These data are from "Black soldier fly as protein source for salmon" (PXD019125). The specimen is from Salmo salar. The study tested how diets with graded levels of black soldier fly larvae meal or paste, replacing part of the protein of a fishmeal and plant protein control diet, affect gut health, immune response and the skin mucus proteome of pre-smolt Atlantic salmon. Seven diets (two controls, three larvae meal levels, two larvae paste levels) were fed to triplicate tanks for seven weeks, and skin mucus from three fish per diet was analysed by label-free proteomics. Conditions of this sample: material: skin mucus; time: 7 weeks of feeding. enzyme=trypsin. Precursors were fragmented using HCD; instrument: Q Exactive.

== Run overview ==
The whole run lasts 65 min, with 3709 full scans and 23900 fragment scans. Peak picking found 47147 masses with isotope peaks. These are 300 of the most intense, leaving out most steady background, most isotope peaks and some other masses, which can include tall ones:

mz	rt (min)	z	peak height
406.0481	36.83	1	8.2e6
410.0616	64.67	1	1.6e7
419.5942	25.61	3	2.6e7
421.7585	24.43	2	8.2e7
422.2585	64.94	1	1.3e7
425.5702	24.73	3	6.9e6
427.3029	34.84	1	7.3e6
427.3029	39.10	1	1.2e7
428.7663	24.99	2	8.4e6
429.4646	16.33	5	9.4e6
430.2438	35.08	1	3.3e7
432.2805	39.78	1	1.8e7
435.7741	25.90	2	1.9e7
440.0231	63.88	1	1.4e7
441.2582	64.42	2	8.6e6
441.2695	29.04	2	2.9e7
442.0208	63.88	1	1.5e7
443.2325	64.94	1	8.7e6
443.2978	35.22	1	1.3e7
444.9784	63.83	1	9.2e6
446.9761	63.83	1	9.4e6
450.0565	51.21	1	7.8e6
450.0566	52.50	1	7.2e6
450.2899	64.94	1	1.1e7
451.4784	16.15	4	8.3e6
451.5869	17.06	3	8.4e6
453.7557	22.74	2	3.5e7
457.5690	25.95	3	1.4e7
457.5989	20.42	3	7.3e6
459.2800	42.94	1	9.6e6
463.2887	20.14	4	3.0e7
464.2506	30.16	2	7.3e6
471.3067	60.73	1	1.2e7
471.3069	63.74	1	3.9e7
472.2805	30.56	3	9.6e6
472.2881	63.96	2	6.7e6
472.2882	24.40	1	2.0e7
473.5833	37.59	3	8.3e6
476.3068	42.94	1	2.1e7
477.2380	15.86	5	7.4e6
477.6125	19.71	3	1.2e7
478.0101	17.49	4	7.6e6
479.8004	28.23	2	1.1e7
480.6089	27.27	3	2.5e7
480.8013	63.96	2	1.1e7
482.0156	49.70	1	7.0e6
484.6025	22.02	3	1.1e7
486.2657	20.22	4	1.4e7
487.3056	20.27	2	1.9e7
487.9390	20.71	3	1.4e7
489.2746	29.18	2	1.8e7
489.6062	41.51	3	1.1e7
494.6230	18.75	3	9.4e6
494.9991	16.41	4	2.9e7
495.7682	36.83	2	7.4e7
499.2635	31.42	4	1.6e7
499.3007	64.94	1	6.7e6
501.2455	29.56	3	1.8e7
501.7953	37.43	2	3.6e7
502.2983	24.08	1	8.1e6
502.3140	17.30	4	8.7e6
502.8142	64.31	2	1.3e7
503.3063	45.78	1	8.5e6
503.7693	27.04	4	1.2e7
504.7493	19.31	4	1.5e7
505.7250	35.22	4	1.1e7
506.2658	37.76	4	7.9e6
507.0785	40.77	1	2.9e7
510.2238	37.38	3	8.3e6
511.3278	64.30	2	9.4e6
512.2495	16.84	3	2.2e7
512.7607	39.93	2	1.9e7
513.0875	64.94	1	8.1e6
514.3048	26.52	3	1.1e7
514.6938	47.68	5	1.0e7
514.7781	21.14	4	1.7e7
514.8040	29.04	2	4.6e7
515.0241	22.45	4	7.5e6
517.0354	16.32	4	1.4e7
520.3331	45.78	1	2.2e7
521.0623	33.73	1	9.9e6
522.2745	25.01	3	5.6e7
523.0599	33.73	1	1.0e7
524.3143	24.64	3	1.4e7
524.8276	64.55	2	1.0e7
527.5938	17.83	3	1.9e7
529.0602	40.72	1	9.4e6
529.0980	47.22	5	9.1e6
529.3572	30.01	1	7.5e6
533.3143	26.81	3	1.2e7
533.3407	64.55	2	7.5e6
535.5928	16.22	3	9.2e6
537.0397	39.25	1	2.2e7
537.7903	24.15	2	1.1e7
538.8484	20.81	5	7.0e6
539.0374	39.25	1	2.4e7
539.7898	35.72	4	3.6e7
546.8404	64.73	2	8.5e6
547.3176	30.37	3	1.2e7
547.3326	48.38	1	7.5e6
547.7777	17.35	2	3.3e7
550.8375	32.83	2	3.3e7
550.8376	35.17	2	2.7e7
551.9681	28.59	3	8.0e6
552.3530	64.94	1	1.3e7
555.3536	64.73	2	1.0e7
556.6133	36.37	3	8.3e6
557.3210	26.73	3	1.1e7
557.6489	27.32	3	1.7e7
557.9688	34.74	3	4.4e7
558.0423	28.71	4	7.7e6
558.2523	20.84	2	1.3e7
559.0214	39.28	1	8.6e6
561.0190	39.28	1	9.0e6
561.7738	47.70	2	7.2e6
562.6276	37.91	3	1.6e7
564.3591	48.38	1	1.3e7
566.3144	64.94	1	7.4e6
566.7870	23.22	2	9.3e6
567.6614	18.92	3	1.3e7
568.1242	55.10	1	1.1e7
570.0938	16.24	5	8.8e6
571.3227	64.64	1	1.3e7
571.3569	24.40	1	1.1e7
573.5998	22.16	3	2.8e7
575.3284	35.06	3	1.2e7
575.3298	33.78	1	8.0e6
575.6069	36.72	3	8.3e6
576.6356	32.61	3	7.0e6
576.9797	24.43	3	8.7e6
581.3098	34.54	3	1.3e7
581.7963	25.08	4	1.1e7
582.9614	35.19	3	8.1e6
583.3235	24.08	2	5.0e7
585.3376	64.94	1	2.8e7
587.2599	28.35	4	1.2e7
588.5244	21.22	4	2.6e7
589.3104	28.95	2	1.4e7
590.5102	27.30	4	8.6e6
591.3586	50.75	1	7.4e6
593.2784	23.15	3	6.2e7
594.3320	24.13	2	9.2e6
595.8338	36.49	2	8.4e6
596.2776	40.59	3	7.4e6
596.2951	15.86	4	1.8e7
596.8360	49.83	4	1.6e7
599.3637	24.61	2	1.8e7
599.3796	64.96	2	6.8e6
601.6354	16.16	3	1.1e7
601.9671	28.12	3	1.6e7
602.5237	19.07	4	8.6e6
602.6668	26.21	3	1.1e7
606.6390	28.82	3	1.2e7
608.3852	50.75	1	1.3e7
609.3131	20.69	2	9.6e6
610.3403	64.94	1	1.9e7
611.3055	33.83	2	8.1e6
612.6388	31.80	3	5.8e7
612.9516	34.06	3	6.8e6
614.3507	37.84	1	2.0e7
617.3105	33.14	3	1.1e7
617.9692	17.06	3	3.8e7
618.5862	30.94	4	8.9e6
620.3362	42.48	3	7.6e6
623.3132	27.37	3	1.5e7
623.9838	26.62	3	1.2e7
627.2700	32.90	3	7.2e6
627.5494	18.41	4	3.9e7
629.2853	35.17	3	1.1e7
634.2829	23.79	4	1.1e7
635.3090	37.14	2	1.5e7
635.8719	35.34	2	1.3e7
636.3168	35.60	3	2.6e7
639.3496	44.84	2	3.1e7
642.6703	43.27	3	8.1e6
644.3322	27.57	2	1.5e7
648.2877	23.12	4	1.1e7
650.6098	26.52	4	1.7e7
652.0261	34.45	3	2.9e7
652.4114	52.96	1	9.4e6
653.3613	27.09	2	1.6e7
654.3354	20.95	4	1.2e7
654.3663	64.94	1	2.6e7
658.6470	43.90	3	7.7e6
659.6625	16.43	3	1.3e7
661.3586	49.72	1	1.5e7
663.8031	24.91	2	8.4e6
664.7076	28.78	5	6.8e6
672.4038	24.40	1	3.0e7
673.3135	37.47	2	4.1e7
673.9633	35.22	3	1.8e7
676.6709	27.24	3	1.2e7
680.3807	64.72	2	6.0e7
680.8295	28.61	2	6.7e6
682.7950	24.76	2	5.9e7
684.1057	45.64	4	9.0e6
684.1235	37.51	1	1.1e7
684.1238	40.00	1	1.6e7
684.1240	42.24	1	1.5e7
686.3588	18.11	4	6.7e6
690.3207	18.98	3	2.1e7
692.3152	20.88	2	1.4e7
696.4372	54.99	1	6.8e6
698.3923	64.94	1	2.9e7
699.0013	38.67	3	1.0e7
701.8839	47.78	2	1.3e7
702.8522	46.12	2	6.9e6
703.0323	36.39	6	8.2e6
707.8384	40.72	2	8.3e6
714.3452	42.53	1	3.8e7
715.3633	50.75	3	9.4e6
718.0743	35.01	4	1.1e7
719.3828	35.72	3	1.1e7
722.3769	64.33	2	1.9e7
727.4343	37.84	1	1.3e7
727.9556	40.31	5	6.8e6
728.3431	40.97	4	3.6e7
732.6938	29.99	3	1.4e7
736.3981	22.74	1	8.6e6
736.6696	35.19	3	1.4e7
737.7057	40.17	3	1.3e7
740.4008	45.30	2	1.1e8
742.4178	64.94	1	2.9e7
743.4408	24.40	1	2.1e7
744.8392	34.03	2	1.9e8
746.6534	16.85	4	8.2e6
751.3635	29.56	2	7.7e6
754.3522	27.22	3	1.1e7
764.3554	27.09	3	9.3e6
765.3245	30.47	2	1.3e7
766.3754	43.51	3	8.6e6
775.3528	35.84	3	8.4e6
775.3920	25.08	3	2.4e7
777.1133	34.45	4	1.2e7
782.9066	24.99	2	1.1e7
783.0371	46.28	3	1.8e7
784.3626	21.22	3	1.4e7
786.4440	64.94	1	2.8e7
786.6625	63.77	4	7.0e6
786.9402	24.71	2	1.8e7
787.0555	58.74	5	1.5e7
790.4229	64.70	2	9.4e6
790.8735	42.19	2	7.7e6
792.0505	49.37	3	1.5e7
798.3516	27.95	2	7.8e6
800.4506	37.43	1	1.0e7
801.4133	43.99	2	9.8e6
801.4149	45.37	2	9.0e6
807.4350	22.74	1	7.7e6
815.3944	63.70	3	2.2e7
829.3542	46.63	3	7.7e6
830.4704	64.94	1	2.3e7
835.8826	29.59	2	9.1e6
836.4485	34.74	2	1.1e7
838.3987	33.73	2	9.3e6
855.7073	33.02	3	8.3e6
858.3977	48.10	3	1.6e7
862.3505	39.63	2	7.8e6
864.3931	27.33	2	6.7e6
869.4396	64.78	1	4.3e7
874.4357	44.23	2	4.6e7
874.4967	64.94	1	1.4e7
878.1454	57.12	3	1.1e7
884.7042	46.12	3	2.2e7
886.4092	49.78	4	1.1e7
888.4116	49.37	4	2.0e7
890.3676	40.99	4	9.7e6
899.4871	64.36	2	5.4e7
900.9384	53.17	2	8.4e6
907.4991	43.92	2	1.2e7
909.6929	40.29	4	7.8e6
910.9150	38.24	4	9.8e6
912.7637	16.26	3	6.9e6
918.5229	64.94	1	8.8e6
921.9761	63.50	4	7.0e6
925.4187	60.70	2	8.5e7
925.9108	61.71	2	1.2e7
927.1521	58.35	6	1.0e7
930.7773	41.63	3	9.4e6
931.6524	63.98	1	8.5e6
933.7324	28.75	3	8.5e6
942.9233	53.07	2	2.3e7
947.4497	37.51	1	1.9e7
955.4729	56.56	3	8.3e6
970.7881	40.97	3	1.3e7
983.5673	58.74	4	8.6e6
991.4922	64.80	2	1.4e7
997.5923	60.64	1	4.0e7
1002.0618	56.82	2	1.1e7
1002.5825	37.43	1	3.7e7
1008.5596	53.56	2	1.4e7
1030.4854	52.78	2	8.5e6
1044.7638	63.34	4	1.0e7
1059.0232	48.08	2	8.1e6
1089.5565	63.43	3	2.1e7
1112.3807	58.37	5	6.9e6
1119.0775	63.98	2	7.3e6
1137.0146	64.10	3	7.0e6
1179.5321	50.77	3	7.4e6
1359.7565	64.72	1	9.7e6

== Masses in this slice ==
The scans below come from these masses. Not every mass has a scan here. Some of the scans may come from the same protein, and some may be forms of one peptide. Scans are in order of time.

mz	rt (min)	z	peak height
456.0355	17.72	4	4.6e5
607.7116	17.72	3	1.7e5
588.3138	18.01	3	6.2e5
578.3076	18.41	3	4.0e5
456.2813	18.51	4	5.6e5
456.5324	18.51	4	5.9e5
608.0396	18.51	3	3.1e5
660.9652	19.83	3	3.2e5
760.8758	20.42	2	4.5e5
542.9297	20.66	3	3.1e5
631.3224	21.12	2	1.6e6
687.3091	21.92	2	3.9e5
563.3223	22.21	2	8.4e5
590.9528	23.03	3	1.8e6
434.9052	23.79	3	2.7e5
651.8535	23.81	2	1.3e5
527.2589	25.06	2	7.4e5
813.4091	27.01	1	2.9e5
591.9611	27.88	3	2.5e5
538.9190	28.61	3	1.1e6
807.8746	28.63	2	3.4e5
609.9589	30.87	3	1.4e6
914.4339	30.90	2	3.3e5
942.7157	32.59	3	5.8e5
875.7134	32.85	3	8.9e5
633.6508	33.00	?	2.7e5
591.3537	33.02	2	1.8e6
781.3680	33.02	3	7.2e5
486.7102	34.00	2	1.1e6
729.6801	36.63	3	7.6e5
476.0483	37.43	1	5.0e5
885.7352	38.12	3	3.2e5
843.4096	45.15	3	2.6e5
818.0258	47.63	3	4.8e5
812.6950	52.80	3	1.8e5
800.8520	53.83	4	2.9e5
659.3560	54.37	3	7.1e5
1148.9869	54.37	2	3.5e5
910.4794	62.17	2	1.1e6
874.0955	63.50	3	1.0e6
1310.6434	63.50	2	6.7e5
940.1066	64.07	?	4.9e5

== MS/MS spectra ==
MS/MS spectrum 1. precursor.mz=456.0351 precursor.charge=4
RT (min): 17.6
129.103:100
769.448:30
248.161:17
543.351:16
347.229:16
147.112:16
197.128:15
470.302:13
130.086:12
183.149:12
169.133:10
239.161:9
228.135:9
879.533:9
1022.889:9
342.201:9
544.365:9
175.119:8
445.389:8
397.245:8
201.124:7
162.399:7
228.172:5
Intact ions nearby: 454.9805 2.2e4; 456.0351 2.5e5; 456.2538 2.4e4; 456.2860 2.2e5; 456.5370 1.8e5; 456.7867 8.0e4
Best match: KVEIVQVKKPEPVVTK
Certainty: fairly high, 90%
Peaks accounted for: 129.103 y1-H2O, 769.448 y7, 248.161 y2, 543.351 y5, 347.229 y3, 147.112 y1, 470.302 b4, 130.086 y1-NH3, 879.533 y8-H2O, 342.201 int. VEI, 397.245 int. PVVT, 228.172 b2

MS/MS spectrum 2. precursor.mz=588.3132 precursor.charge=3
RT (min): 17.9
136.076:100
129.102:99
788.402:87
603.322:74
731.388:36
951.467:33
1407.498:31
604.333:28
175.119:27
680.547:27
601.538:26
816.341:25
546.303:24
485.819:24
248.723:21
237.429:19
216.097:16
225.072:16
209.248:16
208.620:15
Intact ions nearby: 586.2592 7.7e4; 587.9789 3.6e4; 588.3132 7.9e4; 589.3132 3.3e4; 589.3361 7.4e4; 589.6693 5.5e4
Best match: IKSQAPSVYGGAGGQSVR picked at isotope +1
Certainty: fairly high, 90%
Peaks accounted for: 136.076 immonium Y, 788.402 y9, 603.322 y6, 731.388 y8, 951.467 y10, 175.119 y1, 546.303 y5, 216.097 int. SQ

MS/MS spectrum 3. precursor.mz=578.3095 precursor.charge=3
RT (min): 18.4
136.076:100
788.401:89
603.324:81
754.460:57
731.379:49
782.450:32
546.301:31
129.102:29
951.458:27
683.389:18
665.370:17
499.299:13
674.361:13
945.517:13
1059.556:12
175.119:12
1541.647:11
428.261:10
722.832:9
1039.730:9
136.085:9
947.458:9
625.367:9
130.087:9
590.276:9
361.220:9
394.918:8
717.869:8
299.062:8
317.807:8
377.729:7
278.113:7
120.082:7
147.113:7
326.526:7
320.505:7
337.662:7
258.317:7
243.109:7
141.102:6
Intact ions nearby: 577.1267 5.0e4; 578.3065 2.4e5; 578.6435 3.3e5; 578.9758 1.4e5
Best match: IASRAPSVYGGAGGQSVR
Certainty: high, 99%
Peaks accounted for: 136.076 immonium Y, 788.401 y9, 603.324 y6, 754.460 a8, 731.379 y8, 782.450 b8, 546.301 y5, 951.458 y10, 683.389 b7, 665.370 b7-H2O, 499.299 b5, 674.361 y7, 945.517 b9, 1059.556 b11, 175.119 y1, 428.261 b4, 361.220 y3, 278.113 int. YGG, 243.109 int. GGQ

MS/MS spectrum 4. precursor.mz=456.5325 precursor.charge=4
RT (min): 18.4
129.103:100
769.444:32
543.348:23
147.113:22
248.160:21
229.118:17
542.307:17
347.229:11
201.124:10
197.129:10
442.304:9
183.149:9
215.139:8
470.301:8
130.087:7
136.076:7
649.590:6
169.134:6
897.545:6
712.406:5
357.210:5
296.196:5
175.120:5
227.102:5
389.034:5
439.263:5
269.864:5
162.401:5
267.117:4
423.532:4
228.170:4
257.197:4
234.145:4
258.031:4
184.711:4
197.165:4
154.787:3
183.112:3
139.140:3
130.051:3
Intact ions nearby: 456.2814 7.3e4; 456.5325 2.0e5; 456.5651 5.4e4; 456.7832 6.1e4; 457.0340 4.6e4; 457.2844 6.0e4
Best match: KVEIVEVKKPEPVVTK picked at isotope +1
Certainty: high, 99%
Peaks accounted for: 129.103 y1-H2O, 769.444 y7, 543.348 y5, 147.113 y1, 248.160 y2, 347.229 y3, 442.304 a4, 215.139 y4-NH3++, 470.301 b4, 130.087 y1-NH3, 897.545 y8, 357.210 b3, 296.196 int. PVV, 228.170 b2

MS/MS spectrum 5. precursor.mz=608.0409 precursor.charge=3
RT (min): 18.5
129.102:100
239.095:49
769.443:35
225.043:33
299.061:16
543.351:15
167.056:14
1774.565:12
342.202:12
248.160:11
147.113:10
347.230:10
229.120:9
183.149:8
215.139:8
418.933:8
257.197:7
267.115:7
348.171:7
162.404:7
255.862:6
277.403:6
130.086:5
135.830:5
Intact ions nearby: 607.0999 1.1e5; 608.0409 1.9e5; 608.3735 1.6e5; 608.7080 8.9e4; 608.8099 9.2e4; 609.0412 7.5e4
Best match: KVEIVEVKKPEPVVTK
Certainty: fairly high, 90%
Peaks accounted for: 129.102 y1-H2O, 769.443 y7, 543.351 y5, 342.202 int. VEI, 248.160 y2, 147.113 y1, 347.230 y3, 215.139 y4-NH3++, 130.086 y1-NH3

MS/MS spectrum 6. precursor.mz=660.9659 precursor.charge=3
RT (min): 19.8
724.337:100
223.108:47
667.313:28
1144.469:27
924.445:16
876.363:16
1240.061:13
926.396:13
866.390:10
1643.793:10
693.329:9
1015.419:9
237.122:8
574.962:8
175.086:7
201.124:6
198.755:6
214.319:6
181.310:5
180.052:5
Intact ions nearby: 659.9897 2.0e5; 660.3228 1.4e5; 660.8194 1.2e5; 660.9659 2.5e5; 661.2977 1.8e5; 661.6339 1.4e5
Best match: SYGGSRGSSSMSLGGGYQSR
Certainty: fairly high, 90%
Peaks accounted for: 724.337 y7, 223.108 a2, 667.313 y6, 1144.469 b12, 924.445 y9, 926.396 b10, 201.124 int. SL

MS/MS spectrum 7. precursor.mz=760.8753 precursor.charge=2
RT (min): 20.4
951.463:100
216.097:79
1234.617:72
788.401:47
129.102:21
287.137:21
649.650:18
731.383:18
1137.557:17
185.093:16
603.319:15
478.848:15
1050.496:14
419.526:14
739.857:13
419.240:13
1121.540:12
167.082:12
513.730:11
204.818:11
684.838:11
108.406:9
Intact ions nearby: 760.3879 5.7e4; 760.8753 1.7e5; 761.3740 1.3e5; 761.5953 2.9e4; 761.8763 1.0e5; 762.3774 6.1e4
Best match: SQAPSVYGGAGGQSVR
Certainty: fairly high, 90%
Peaks accounted for: 951.463 y10, 216.097 b2, 1234.617 y13, 788.401 y9, 287.137 b3, 731.383 y8, 1137.557 y12, 185.093 int. PS, 603.319 y6, 167.082 int. PS-H2O

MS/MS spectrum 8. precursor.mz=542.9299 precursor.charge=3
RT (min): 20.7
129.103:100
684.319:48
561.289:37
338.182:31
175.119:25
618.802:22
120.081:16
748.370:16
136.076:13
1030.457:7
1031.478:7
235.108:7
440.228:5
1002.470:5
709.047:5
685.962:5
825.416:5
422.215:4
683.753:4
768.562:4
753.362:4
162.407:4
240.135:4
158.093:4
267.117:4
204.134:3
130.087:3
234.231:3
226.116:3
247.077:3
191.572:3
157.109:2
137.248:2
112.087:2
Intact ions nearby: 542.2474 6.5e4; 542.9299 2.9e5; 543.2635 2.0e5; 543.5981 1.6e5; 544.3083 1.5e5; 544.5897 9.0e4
Best match: MKMDIERQAGEYR
Certainty: high, 99%
Peaks accounted for: 684.319 y11++, 561.289 y9++, 338.182 y2, 175.119 y1, 618.802 y10++, 748.370 y12++, 136.076 immonium Y, 440.228 y7++, 158.093 y1-NH3, 247.077 int. MD, 157.109 y1-H2O, 112.087 immonium R-NH3

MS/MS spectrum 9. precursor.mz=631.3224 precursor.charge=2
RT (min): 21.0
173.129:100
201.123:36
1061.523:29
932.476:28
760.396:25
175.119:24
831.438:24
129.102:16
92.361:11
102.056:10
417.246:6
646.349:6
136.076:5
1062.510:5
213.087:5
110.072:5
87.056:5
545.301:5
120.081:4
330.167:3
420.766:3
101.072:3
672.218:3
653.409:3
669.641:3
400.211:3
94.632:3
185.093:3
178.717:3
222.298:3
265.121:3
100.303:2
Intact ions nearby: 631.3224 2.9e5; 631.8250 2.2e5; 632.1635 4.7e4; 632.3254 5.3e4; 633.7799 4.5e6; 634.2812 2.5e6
Best match: SLETANTQLER
Certainty: high, 99%
Peaks accounted for: 173.129 a2, 201.123 b2, 1061.523 y9, 932.476 y8, 760.396 y6, 175.119 y1, 831.438 y7, 102.056 immonium E, 417.246 y3, 646.349 y5, 87.056 immonium N, 545.301 y4, 330.167 b3, 101.072 immonium Q, 400.211 y3-NH3

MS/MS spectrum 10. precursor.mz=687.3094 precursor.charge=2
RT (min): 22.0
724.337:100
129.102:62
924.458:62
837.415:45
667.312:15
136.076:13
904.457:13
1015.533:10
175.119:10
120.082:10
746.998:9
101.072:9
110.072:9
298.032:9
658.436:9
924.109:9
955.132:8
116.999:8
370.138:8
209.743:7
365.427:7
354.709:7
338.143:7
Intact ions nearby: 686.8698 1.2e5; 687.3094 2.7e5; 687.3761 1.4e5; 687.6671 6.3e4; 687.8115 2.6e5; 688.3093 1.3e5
Against scan 6, this peptide measures about 607.27 Da lighter. Shared peaks include that scan's y6, y7 and y9.
Best match: GSSSMSLGGGYQSR
Certainty: fairly high, 90%
Peaks accounted for: 724.337 y7, 924.458 y9, 837.415 y8, 667.312 y6, 136.076 immonium Y, 175.119 y1, 101.072 immonium Q

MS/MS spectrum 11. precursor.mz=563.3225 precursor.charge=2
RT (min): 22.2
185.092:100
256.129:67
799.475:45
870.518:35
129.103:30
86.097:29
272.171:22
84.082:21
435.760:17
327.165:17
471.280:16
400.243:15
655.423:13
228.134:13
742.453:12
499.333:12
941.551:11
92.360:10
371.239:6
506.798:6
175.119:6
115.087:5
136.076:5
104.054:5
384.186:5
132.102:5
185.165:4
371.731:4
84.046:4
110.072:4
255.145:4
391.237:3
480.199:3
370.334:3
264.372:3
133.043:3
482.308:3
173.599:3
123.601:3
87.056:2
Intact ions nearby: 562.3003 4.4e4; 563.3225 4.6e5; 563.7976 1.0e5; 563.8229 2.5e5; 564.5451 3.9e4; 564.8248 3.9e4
Best match: (ac)-AAAAGSGVKVPR
Certainty: high, 99%
Peaks accounted for: 185.092 b2, 256.129 b3, 799.475 y8, 870.518 y9, 272.171 y2, 84.082 immonium K-NH3, 435.760 y9++, 327.165 b4, 471.280 y10++, 400.243 y8++, 655.423 y6, 228.134 a3, 742.453 y7, 499.333 y4, 941.551 y10, 371.239 y3, 506.798 y11++, 175.119 y1, 384.186 b5, 371.731 y7++, 255.145 y2-NH3, 391.237 y8-H2O++, 482.308 y4-NH3

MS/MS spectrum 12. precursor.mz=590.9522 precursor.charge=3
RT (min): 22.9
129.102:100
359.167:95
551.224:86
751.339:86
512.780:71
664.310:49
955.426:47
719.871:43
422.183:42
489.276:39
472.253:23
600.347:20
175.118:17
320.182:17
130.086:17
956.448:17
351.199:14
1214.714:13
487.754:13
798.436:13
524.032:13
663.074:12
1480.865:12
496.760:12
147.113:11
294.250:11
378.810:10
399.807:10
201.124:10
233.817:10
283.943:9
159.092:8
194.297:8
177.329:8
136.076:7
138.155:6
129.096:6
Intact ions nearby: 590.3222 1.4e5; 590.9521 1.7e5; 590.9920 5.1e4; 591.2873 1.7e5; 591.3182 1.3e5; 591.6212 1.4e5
Best match: RSDLKTDGFSIESC(cam)R
Certainty: high, 99%
Peaks accounted for: 359.167 b3, 551.224 y4, 751.339 y6, 664.310 y5, 955.426 y8, 422.183 y3, 472.253 b4, 600.347 b5, 175.118 y1, 351.199 b6++, 201.124 int. SI

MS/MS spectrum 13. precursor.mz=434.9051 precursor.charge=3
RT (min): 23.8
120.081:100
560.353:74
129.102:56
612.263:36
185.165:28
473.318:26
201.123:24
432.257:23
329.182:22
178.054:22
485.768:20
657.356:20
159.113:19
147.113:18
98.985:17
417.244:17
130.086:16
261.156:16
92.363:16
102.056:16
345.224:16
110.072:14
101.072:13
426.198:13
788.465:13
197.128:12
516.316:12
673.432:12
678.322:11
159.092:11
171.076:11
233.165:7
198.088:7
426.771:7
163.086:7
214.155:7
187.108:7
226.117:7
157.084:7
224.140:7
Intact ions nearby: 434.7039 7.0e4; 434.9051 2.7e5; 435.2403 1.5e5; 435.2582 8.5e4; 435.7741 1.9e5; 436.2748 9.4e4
Best match: QSVEADISGLRK
Certainty: fairly high, 90%
Peaks accounted for: 560.353 y5, 129.102 y1-H2O, 612.263 b6-H2O, 473.318 y4, 485.768 y9-H2O++, 147.113 y1, 130.086 y1-NH3, 102.056 immonium E, 101.072 a1, 426.198 b4-H2O, 788.465 y7, 673.432 y6, 198.088 b2-H2O

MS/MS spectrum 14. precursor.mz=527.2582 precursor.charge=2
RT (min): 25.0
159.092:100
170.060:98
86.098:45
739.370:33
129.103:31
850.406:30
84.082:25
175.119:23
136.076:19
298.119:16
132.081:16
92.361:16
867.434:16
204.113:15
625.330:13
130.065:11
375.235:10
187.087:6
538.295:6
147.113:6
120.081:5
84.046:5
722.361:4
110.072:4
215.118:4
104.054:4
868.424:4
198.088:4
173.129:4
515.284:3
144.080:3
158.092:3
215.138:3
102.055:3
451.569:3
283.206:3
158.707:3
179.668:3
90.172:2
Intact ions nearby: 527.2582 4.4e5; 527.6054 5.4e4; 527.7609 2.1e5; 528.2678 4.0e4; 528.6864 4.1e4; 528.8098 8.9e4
Best match: WQNSYSIR
Certainty: high, 99%
Peaks accounted for: 159.092 immonium W, 86.098 immonium L/I, 739.370 y6, 850.406 y7-NH3, 175.119 y1, 136.076 immonium Y, 298.119 b2-NH3, 867.434 y7, 625.330 y5, 375.235 y3, 538.295 y4, 84.046 immonium Q-NH3, 158.092 y1-NH3

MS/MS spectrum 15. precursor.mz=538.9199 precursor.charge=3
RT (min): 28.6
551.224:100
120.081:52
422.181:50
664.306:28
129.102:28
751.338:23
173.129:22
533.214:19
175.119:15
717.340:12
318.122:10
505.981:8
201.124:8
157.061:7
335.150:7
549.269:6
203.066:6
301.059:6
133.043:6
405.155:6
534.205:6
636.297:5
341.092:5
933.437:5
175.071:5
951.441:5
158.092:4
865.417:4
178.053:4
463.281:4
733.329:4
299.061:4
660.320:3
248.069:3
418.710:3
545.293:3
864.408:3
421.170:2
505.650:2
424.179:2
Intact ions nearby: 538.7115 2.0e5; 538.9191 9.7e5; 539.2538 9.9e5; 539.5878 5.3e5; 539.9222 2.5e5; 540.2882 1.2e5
Against scan 12, this peptide measures about 156.10 Da lighter. Recurring here: scan 12's y1, y3, y4, y5 and y6. Shifted by that mass: that scan's b3 to 203.066 (b2 here).
Best match: SDLKTDGFSIESC(cam)R
Certainty: high, 99%
Peaks accounted for: 551.224 y4, 120.081 immonium F, 422.181 y3, 664.306 y5, 751.338 y6, 173.129 int. SI-CO, 533.214 y4-H2O, 175.119 y1, 717.340 b7, 318.122 y2-NH3, 201.124 int. SI, 335.150 y2, 203.066 b2, 133.043 immonium C(cam), 405.155 y3-NH3, 933.437 b9-H2O, 175.071 a2, 951.441 b9, 158.092 y1-NH3, 733.329 y6-H2O, 660.320 b6, 248.069 int. SC(cam), 545.293 b5, 864.408 b8, 421.170 int. TDGF

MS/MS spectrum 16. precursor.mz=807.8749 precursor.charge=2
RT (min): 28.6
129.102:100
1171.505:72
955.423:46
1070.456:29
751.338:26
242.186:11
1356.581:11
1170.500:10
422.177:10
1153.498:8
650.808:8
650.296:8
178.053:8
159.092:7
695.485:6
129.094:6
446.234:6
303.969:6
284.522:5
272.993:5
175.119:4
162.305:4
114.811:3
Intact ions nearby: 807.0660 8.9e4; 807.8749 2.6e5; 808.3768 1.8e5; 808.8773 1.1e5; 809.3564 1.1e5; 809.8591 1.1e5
The same neutral mass as scan 15, in a different charge state and at about the same time. Recurring here: that scan's y1, y3 and y6.
Best match: SDLKTDGFSIESC(cam)R
Certainty: high, 99%
Peaks accounted for: 1171.505 y10, 955.423 y8, 1070.456 y9, 751.338 y6, 242.186 int. LK, 422.177 y3, 1153.498 y10-H2O, 650.296 y11++, 175.119 y1

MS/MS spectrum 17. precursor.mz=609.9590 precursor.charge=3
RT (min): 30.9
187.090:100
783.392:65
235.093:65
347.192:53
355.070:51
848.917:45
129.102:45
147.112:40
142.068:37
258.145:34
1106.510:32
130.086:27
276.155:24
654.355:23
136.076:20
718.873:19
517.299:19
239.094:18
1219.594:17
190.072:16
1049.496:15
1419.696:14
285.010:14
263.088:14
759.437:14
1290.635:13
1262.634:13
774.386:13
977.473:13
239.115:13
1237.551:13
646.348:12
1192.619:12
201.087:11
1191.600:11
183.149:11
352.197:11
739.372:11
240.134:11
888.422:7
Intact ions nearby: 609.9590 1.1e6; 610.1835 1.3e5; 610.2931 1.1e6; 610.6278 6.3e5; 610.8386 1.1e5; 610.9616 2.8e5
Best match: MMEEIRTQYEGIAEK
Certainty: high, 99%
Peaks accounted for: 783.392 y13++, 235.093 a2, 347.192 y3, 848.917 y14++, 129.102 y1-H2O, 147.112 y1, 258.145 y2-H2O, 130.086 y1-NH3, 276.155 y2, 654.355 y11++, 136.076 immonium Y, 718.873 y12++, 517.299 y5, 1419.696 y12-NH3, 263.088 b2, 774.386 y13-H2O++, 646.348 y6, 201.087 int. AE

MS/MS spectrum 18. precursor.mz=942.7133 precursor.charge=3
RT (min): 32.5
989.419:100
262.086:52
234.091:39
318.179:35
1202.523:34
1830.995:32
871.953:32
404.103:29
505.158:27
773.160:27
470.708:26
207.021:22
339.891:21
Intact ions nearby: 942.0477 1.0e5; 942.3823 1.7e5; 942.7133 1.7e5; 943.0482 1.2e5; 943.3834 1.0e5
Best match: C(cam)TC(cam)TMTGVSC(cam)SYDVNVC(cam)TC(cam)LHNGK picked at isotope +2
Certainty: low, 55%
Alternative assignments: other, low, 45%
Peaks accounted for: 989.419 y8, 262.086 b2, 234.091 a2, 318.179 y3, 1202.523 y10, 404.103 b3-H2O, 505.158 b4-H2O

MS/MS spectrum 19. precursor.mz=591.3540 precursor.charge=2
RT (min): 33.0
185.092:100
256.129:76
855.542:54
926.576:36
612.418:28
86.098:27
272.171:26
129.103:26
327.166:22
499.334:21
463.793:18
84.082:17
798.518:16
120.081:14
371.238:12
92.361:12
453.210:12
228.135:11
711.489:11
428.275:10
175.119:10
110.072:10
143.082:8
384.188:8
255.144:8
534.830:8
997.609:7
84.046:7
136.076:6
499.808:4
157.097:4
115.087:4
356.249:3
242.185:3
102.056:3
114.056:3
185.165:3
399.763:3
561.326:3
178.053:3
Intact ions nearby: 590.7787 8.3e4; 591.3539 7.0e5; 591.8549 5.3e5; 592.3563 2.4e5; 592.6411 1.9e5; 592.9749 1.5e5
Best match: (ac)-AAAAGSVIKVPR
Certainty: high, 99%
Peaks accounted for: 185.092 b2, 256.129 b3, 855.542 y8, 926.576 y9, 612.418 y5, 86.098 immonium L/I, 272.171 y2, 327.166 b4, 499.334 y4, 463.793 y9++, 84.082 immonium K-NH3, 798.518 y7, 371.238 y3, 453.210 b6-H2O, 228.135 a3, 711.489 y6, 428.275 y8++, 175.119 y1, 143.082 int. AA, 384.188 b5, 255.144 y2-NH3, 534.830 y11++, 997.609 y10, 157.097 a2, 115.087 int. AA-CO, 356.249 y6++, 242.185 int. IK, 114.056 b1, 399.763 y7++

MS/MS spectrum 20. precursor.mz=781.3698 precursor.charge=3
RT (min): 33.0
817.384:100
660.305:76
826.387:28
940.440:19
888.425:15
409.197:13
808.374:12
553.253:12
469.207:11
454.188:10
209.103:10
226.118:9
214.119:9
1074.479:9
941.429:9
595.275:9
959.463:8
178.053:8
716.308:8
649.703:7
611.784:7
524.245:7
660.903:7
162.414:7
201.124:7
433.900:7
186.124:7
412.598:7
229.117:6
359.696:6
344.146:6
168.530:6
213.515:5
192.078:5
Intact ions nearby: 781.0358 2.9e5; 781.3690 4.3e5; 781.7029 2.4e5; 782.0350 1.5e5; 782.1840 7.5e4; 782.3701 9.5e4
Best match: AHMNVSSVNVDLDAAPQQDMAK picked at isotope +1
Certainty: fairly high, 90%
Peaks accounted for: 817.384 y7, 826.387 b8, 940.440 b9, 888.425 y8, 409.197 y7++, 808.374 b8-H2O, 553.253 b5, 469.207 int. PQQD, 454.188 b4, 209.103 b2, 226.118 int. PQ, 214.119 int. NV, 1074.479 y10, 959.463 y9, 201.124 y2-NH3, 186.124 int. NV-CO, 229.117 int. DL, 344.146 int. DLD

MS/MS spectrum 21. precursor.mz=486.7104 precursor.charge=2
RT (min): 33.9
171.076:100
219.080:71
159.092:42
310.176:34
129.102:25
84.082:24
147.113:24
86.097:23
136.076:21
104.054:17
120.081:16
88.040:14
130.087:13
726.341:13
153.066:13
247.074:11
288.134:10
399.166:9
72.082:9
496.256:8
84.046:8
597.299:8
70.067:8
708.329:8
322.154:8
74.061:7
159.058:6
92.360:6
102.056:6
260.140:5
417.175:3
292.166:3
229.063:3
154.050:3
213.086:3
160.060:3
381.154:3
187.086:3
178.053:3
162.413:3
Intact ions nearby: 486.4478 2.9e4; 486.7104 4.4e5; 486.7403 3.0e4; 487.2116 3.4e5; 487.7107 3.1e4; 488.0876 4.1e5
Best match: DMETWYK
Certainty: fairly high, 90%
Peaks accounted for: 219.080 a2, 159.092 immonium W, 310.176 y2, 129.102 y1-H2O, 84.082 immonium K-NH3, 147.113 y1, 136.076 immonium Y, 104.054 immonium M, 88.040 a1, 130.087 y1-NH3, 726.341 y5, 247.074 b2, 288.134 int. TW, 399.166 int. ETW-H2O, 496.256 y3, 84.046 immonium E-H2O, 597.299 y4, 708.329 y5-H2O, 102.056 immonium E, 260.140 int. TW-CO, 417.175 int. ETW, 292.166 y2-H2O, 229.063 b2-H2O

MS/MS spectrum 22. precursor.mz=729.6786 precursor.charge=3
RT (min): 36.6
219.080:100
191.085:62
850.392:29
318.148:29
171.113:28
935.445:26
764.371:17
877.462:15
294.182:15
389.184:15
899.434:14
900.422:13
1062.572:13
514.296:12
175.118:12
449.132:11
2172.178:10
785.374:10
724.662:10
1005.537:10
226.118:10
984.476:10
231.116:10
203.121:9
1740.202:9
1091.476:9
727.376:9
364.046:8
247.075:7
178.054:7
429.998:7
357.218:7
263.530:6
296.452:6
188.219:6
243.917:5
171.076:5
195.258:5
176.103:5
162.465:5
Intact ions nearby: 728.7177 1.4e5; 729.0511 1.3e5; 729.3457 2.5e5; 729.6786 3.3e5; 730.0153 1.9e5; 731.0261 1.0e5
Best match: SMVAVMDSDSTGKLGFHEFK picked at isotope +1
Certainty: fairly high, 90%
Peaks accounted for: 219.080 b2, 191.085 a2, 318.148 b3, 171.113 int. VA, 764.371 y6, 877.462 y7, 294.182 y2, 389.184 b4, 899.434 y16++, 1062.572 y9, 449.132 int. MDSD, 1005.537 y8, 984.476 y18++, 231.116 int. MV, 203.121 int. MV-CO, 247.075 int. MD

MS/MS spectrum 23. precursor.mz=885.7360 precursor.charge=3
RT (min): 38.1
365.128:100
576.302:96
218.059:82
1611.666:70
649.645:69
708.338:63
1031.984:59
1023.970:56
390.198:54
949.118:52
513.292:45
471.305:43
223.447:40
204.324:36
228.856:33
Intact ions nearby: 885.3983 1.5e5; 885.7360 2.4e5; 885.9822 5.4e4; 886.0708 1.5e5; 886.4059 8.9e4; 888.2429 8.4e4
Best match: C(cam)GFNLSSALGGDHGNYGSNAVSVNEK picked at isotope +1
Certainty: low, 60%
Alternative assignments: other, low, 40%
Peaks accounted for: 365.128 b3, 576.302 y5, 218.059 b2, 1031.984 y21++, 390.198 y3

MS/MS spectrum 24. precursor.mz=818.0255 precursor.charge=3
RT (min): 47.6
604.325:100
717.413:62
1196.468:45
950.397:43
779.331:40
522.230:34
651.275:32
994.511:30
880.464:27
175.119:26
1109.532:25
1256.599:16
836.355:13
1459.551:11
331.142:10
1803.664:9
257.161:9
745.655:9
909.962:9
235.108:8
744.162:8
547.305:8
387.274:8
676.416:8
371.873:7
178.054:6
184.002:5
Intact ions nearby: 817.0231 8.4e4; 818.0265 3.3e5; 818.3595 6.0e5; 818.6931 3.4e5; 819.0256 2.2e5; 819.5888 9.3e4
Best match: RYSDEQGNMDFDNYIGC(cam)LVR
Certainty: high, 99%
Peaks accounted for: 604.325 y5, 717.413 y6, 1196.468 b10, 950.397 b8, 779.331 b6, 522.230 b4, 651.275 b5, 994.511 y8, 880.464 y7, 175.119 y1, 1109.532 y9, 1256.599 y10, 836.355 b7, 331.142 int. IGC(cam), 257.161 y2-NH3, 547.305 y4, 387.274 y3

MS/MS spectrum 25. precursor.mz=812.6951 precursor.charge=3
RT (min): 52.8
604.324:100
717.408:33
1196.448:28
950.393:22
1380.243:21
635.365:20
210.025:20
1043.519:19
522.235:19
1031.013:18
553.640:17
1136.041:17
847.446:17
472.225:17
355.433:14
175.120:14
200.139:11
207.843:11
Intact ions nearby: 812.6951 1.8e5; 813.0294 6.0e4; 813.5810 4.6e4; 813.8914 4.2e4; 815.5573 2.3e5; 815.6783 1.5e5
Best match: RYSDEQGNMDFDNFIGC(cam)LVR
Certainty: fairly high, 90%
Peaks accounted for: 604.324 y5, 717.408 y6, 1196.448 b10, 950.393 b8, 522.235 b4, 847.446 y7-NH3, 175.120 y1

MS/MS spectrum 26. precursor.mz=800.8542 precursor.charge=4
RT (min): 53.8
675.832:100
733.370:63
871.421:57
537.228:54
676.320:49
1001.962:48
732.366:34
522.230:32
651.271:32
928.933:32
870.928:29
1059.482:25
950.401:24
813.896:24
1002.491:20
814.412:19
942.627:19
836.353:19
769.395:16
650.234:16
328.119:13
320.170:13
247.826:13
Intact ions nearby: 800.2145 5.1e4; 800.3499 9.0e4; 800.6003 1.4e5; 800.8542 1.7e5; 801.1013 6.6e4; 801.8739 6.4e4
Best match: RYSDEQGNMDFDNYIGC(cam)LVRLDAMC(cam)R picked at isotope +2
Certainty: fairly high, 90%
Peaks accounted for: 675.832 y11++, 537.228 y4, 1001.962 y16++, 732.366 y12++, 522.230 b4, 651.271 b5, 870.928 y14++, 1059.482 y17++, 950.401 b8, 813.896 y13++, 1002.491 y8-H2O, 836.353 b7, 320.170 b2

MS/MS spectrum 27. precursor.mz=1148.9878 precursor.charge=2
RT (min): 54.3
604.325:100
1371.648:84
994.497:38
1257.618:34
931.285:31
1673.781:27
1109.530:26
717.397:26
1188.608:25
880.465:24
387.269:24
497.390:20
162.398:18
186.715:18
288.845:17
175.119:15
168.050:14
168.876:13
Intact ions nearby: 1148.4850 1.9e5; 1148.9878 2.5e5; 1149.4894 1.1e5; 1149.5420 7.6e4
Best match: YSDEQGNMDFDNYIGC(cam)LVR picked at isotope +1
Certainty: fairly high, 90%
Peaks accounted for: 604.325 y5, 1371.648 y11, 994.497 y8, 1109.530 y9, 717.397 y6, 880.465 y7, 387.269 y3, 175.119 y1

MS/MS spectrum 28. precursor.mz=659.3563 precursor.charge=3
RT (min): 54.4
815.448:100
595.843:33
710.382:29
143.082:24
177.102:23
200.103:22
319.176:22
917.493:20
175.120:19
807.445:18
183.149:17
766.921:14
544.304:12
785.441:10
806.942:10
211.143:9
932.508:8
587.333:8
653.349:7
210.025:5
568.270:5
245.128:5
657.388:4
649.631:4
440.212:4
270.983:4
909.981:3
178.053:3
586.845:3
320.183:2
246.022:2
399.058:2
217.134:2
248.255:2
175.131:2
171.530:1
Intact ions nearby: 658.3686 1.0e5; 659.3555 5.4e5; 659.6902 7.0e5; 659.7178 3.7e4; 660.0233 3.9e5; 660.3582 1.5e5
Best match: AAGFPLNDQLFQLMVRR
Certainty: high, 99%
Peaks accounted for: 815.448 y13++, 595.843 y9++, 710.382 y11++, 143.082 b2, 200.103 b3, 917.493 y15++, 175.120 y1, 807.445 y13-NH3++ iso1, 183.149 int. PL-CO, 766.921 y12++, 544.304 y4-NH3, 785.441 y6-NH3, 806.942 y13-NH3++, 211.143 int. PL, 932.508 y7-NH3, 587.333 y9-NH3++, 568.270 int. PLNDQ, 245.128 int. FP, 657.388 y5-NH3, 440.212 int. PLND, 217.134 int. FP-CO

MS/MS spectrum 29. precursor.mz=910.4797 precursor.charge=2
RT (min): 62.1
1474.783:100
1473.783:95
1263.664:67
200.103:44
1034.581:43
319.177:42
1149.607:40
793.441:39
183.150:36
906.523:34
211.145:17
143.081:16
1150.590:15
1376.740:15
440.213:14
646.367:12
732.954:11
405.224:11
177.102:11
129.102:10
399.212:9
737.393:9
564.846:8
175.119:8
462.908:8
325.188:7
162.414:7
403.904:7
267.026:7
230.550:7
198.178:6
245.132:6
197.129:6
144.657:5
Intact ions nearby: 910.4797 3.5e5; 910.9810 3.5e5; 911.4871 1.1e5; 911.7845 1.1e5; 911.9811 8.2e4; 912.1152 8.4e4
Relative to scan 28, this peptide measures about 156.10 Da lighter. The peaks in common include scan 28's b2, b3 and y1. Moved by the same mass, divided by the ion's charge: that scan's y13++ to 737.393 (y12++ here).
Best match: AAGFPLNDQLFQLMVR
Certainty: high, 99%
Peaks accounted for: 1474.783 y12 iso1, 1473.783 y12, 1263.664 y10, 200.103 b3, 1034.581 y8, 1149.607 y9, 793.441 y6, 183.150 int. PL-CO, 906.523 y7, 211.145 int. PL, 143.081 b2, 1376.740 y11, 440.213 int. PLND, 646.367 y5, 405.224 y3, 737.393 y12++, 175.119 y1, 325.188 int. PLN, 245.132 int. LM

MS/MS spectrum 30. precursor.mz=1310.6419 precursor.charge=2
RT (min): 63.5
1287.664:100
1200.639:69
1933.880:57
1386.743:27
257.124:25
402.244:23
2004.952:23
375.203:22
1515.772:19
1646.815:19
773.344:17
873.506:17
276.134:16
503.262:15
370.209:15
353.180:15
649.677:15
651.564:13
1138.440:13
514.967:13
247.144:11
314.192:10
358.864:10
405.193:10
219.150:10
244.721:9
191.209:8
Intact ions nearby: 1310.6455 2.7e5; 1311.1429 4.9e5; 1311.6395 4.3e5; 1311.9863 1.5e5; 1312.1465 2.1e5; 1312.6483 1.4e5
Best match: VFQQLAGDDMEVSPTELMNILNR
Certainty: high, 99%
Peaks accounted for: 1287.664 y11, 1200.639 y10, 1933.880 y17, 1386.743 y12, 257.124 int. QQ, 402.244 y3, 2004.952 y18, 375.203 b3, 1515.772 y13, 1646.815 y14, 873.506 y7, 276.134 int. FQ, 503.262 b4, 370.209 int. QQL, 247.144 b2, 219.150 a2

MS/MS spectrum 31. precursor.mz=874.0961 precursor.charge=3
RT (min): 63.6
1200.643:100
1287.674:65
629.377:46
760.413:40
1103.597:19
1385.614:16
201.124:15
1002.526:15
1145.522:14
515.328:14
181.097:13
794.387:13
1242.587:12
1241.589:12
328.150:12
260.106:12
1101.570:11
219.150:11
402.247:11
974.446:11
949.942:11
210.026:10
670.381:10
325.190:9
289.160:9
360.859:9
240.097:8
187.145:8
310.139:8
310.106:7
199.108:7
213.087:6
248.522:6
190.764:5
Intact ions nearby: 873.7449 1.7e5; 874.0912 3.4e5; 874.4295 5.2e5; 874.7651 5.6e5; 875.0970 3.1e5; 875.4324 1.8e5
The same neutral mass as scan 30, in a different charge state and at about the same time. Shared peaks include that scan's y3, y10 and y11.
Best match: VFQQLAGDDMEVSPTELMNILNR
Certainty: fairly high, 90%
Peaks accounted for: 1200.643 y10, 1287.674 y11, 629.377 y5, 760.413 y6, 1103.597 y9, 1002.526 y8, 515.328 y4, 181.097 int. PT-H2O, 328.150 int. PTE, 219.150 a2, 402.247 y3, 974.446 b9, 289.160 y2, 310.139 int. PTE-H2O, 199.108 int. PT

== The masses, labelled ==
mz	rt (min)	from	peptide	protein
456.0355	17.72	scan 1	KVEIVQVKKPEPVVTK	Keratin, type I cytoskeletal 13 (A0A1S3PWC1) (or a close relative)
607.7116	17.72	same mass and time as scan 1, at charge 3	KVEIVQVKKPEPVVTK	Keratin, type I cytoskeletal 13 (A0A1S3PWC1) (or a close relative)
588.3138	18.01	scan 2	IKSQAPSVYGGAGGQSVR picked at isotope +1	Keratin, type I cytoskeletal 13 (A0A1S3PWC1) (or a close relative)
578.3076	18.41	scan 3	IASRAPSVYGGAGGQSVR	a variant or close relative of Keratin, type I cytoskeletal 13 (A0A1S3PWC1)
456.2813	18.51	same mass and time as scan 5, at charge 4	KVEIVEVKKPEPVVTK	Keratin, type I cytoskeletal 13 (A0A1S3PWC1) (or a close relative)
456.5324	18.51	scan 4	KVEIVEVKKPEPVVTK picked at isotope +1	Keratin, type I cytoskeletal 13 (A0A1S3PWC1) (or a close relative)
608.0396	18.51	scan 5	KVEIVEVKKPEPVVTK	Keratin, type I cytoskeletal 13 (A0A1S3PWC1) (or a close relative)
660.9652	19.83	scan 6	SYGGSRGSSSMSLGGGYQSR	Keratin, type I cytoskeletal 13 (A0A1S3PWC1) (or a close relative)
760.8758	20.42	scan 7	SQAPSVYGGAGGQSVR	Keratin, type I cytoskeletal 13 (A0A1S3PWC1) (or a close relative)
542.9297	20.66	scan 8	MKMDIERQAGEYR	Keratin, type I cytoskeletal 13 (A0A1S3PWC1) (or a close relative)
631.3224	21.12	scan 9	SLETANTQLER	a variant or close relative of Keratin, type I cytoskeletal 13 (A0A1S3PWC1)
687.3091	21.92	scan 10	GSSSMSLGGGYQSR	Keratin, type I cytoskeletal 13 (A0A1S3PWC1) (or a close relative)
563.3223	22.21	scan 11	(ac)-AAAAGSGVKVPR	a variant or close relative of Ubiquitin-conjugating enzyme E2 variant 1 (A8QKW3)
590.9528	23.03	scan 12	RSDLKTDGFSIESC(cam)R	CPNS1
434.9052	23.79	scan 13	QSVEADISGLRK	a variant or close relative of Keratin, type I cytoskeletal 13 (A0A1S3PWC1)
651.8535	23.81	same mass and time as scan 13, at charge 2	QSVEADISGLRK	a variant or close relative of Keratin, type I cytoskeletal 13 (A0A1S3PWC1)
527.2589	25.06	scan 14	WQNSYSIR	Ubiquitin-conjugating enzyme E2 variant 1 (A8QKW3)
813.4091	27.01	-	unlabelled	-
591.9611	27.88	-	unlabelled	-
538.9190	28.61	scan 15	SDLKTDGFSIESC(cam)R	CPNS1
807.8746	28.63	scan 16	SDLKTDGFSIESC(cam)R	CPNS1
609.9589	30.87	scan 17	MMEEIRTQYEGIAEK	Keratin, type I cytoskeletal 13 (A0A1S3PWC1) (or a close relative)
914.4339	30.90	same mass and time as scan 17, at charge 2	MMEEIRTQYEGIAEK	Keratin, type I cytoskeletal 13 (A0A1S3PWC1) (or a close relative)
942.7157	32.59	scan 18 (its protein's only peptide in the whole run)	C(cam)TC(cam)TMTGVSC(cam)SYDVNVC(cam)TC(cam)LHNGK picked at isotope +2 (uncertain)	Mucin-5AC (A0ABM3E1Z7), if the peptide is right (rests on one peptide)
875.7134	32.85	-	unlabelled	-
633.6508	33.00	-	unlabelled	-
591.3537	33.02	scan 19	(ac)-AAAAGSVIKVPR	Ubiquitin-conjugating enzyme E2 variant 1 (A8QKW3)
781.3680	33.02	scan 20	AHMNVSSVNVDLDAAPQQDMAK picked at isotope +1	Keratin, type I cytoskeletal 13 (A0A1S3PWC1) (or a close relative)
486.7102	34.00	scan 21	DMETWYK	Keratin, type I cytoskeletal 13 (A0A1S3PWC1) (or a close relative)
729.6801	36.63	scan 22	SMVAVMDSDSTGKLGFHEFK picked at isotope +1	CPNS1
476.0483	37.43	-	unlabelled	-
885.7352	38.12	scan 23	C(cam)GFNLSSALGGDHGNYGSNAVSVNEK picked at isotope +1 (uncertain)	Keratin, type I cytoskeletal 13 (A0A1S3PWC1) (or a close relative), if the peptide is right
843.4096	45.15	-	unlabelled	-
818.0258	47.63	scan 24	RYSDEQGNMDFDNYIGC(cam)LVR	CPNS1
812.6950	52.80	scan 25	RYSDEQGNMDFDNFIGC(cam)LVR	a variant or close relative of CPNS1
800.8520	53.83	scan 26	RYSDEQGNMDFDNYIGC(cam)LVRLDAMC(cam)R picked at isotope +2	CPNS1
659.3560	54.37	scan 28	AAGFPLNDQLFQLMVRR	CPNS1
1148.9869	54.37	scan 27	YSDEQGNMDFDNYIGC(cam)LVR picked at isotope +1	CPNS1
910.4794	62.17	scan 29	AAGFPLNDQLFQLMVR	CPNS1
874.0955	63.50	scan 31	VFQQLAGDDMEVSPTELMNILNR	CPNS1
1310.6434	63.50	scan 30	VFQQLAGDDMEVSPTELMNILNR	CPNS1
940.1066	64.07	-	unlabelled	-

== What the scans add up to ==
- Scans 1, 2, 3, 4, 5, 6, 7, 8, 9, 10, 13, 17, 20 and 21: 13 peptides of Keratin, type I cytoskeletal 13 (LOC106587847, A0A1S3PWC1) or of its close relatives. Scan 23 may belong here too.
- Scans 11, 14 and 19: 3 peptides of Ubiquitin-conjugating enzyme E2 variant 1 (LOC100136508, A8QKW3) or of its close relatives.
- Scans 12, 15, 16, 22, 24, 25, 26, 27, 28, 29, 30 and 31: 10 peptides of Calpain small subunit 1 (CPNS1, B5X6W1) or of its close relatives.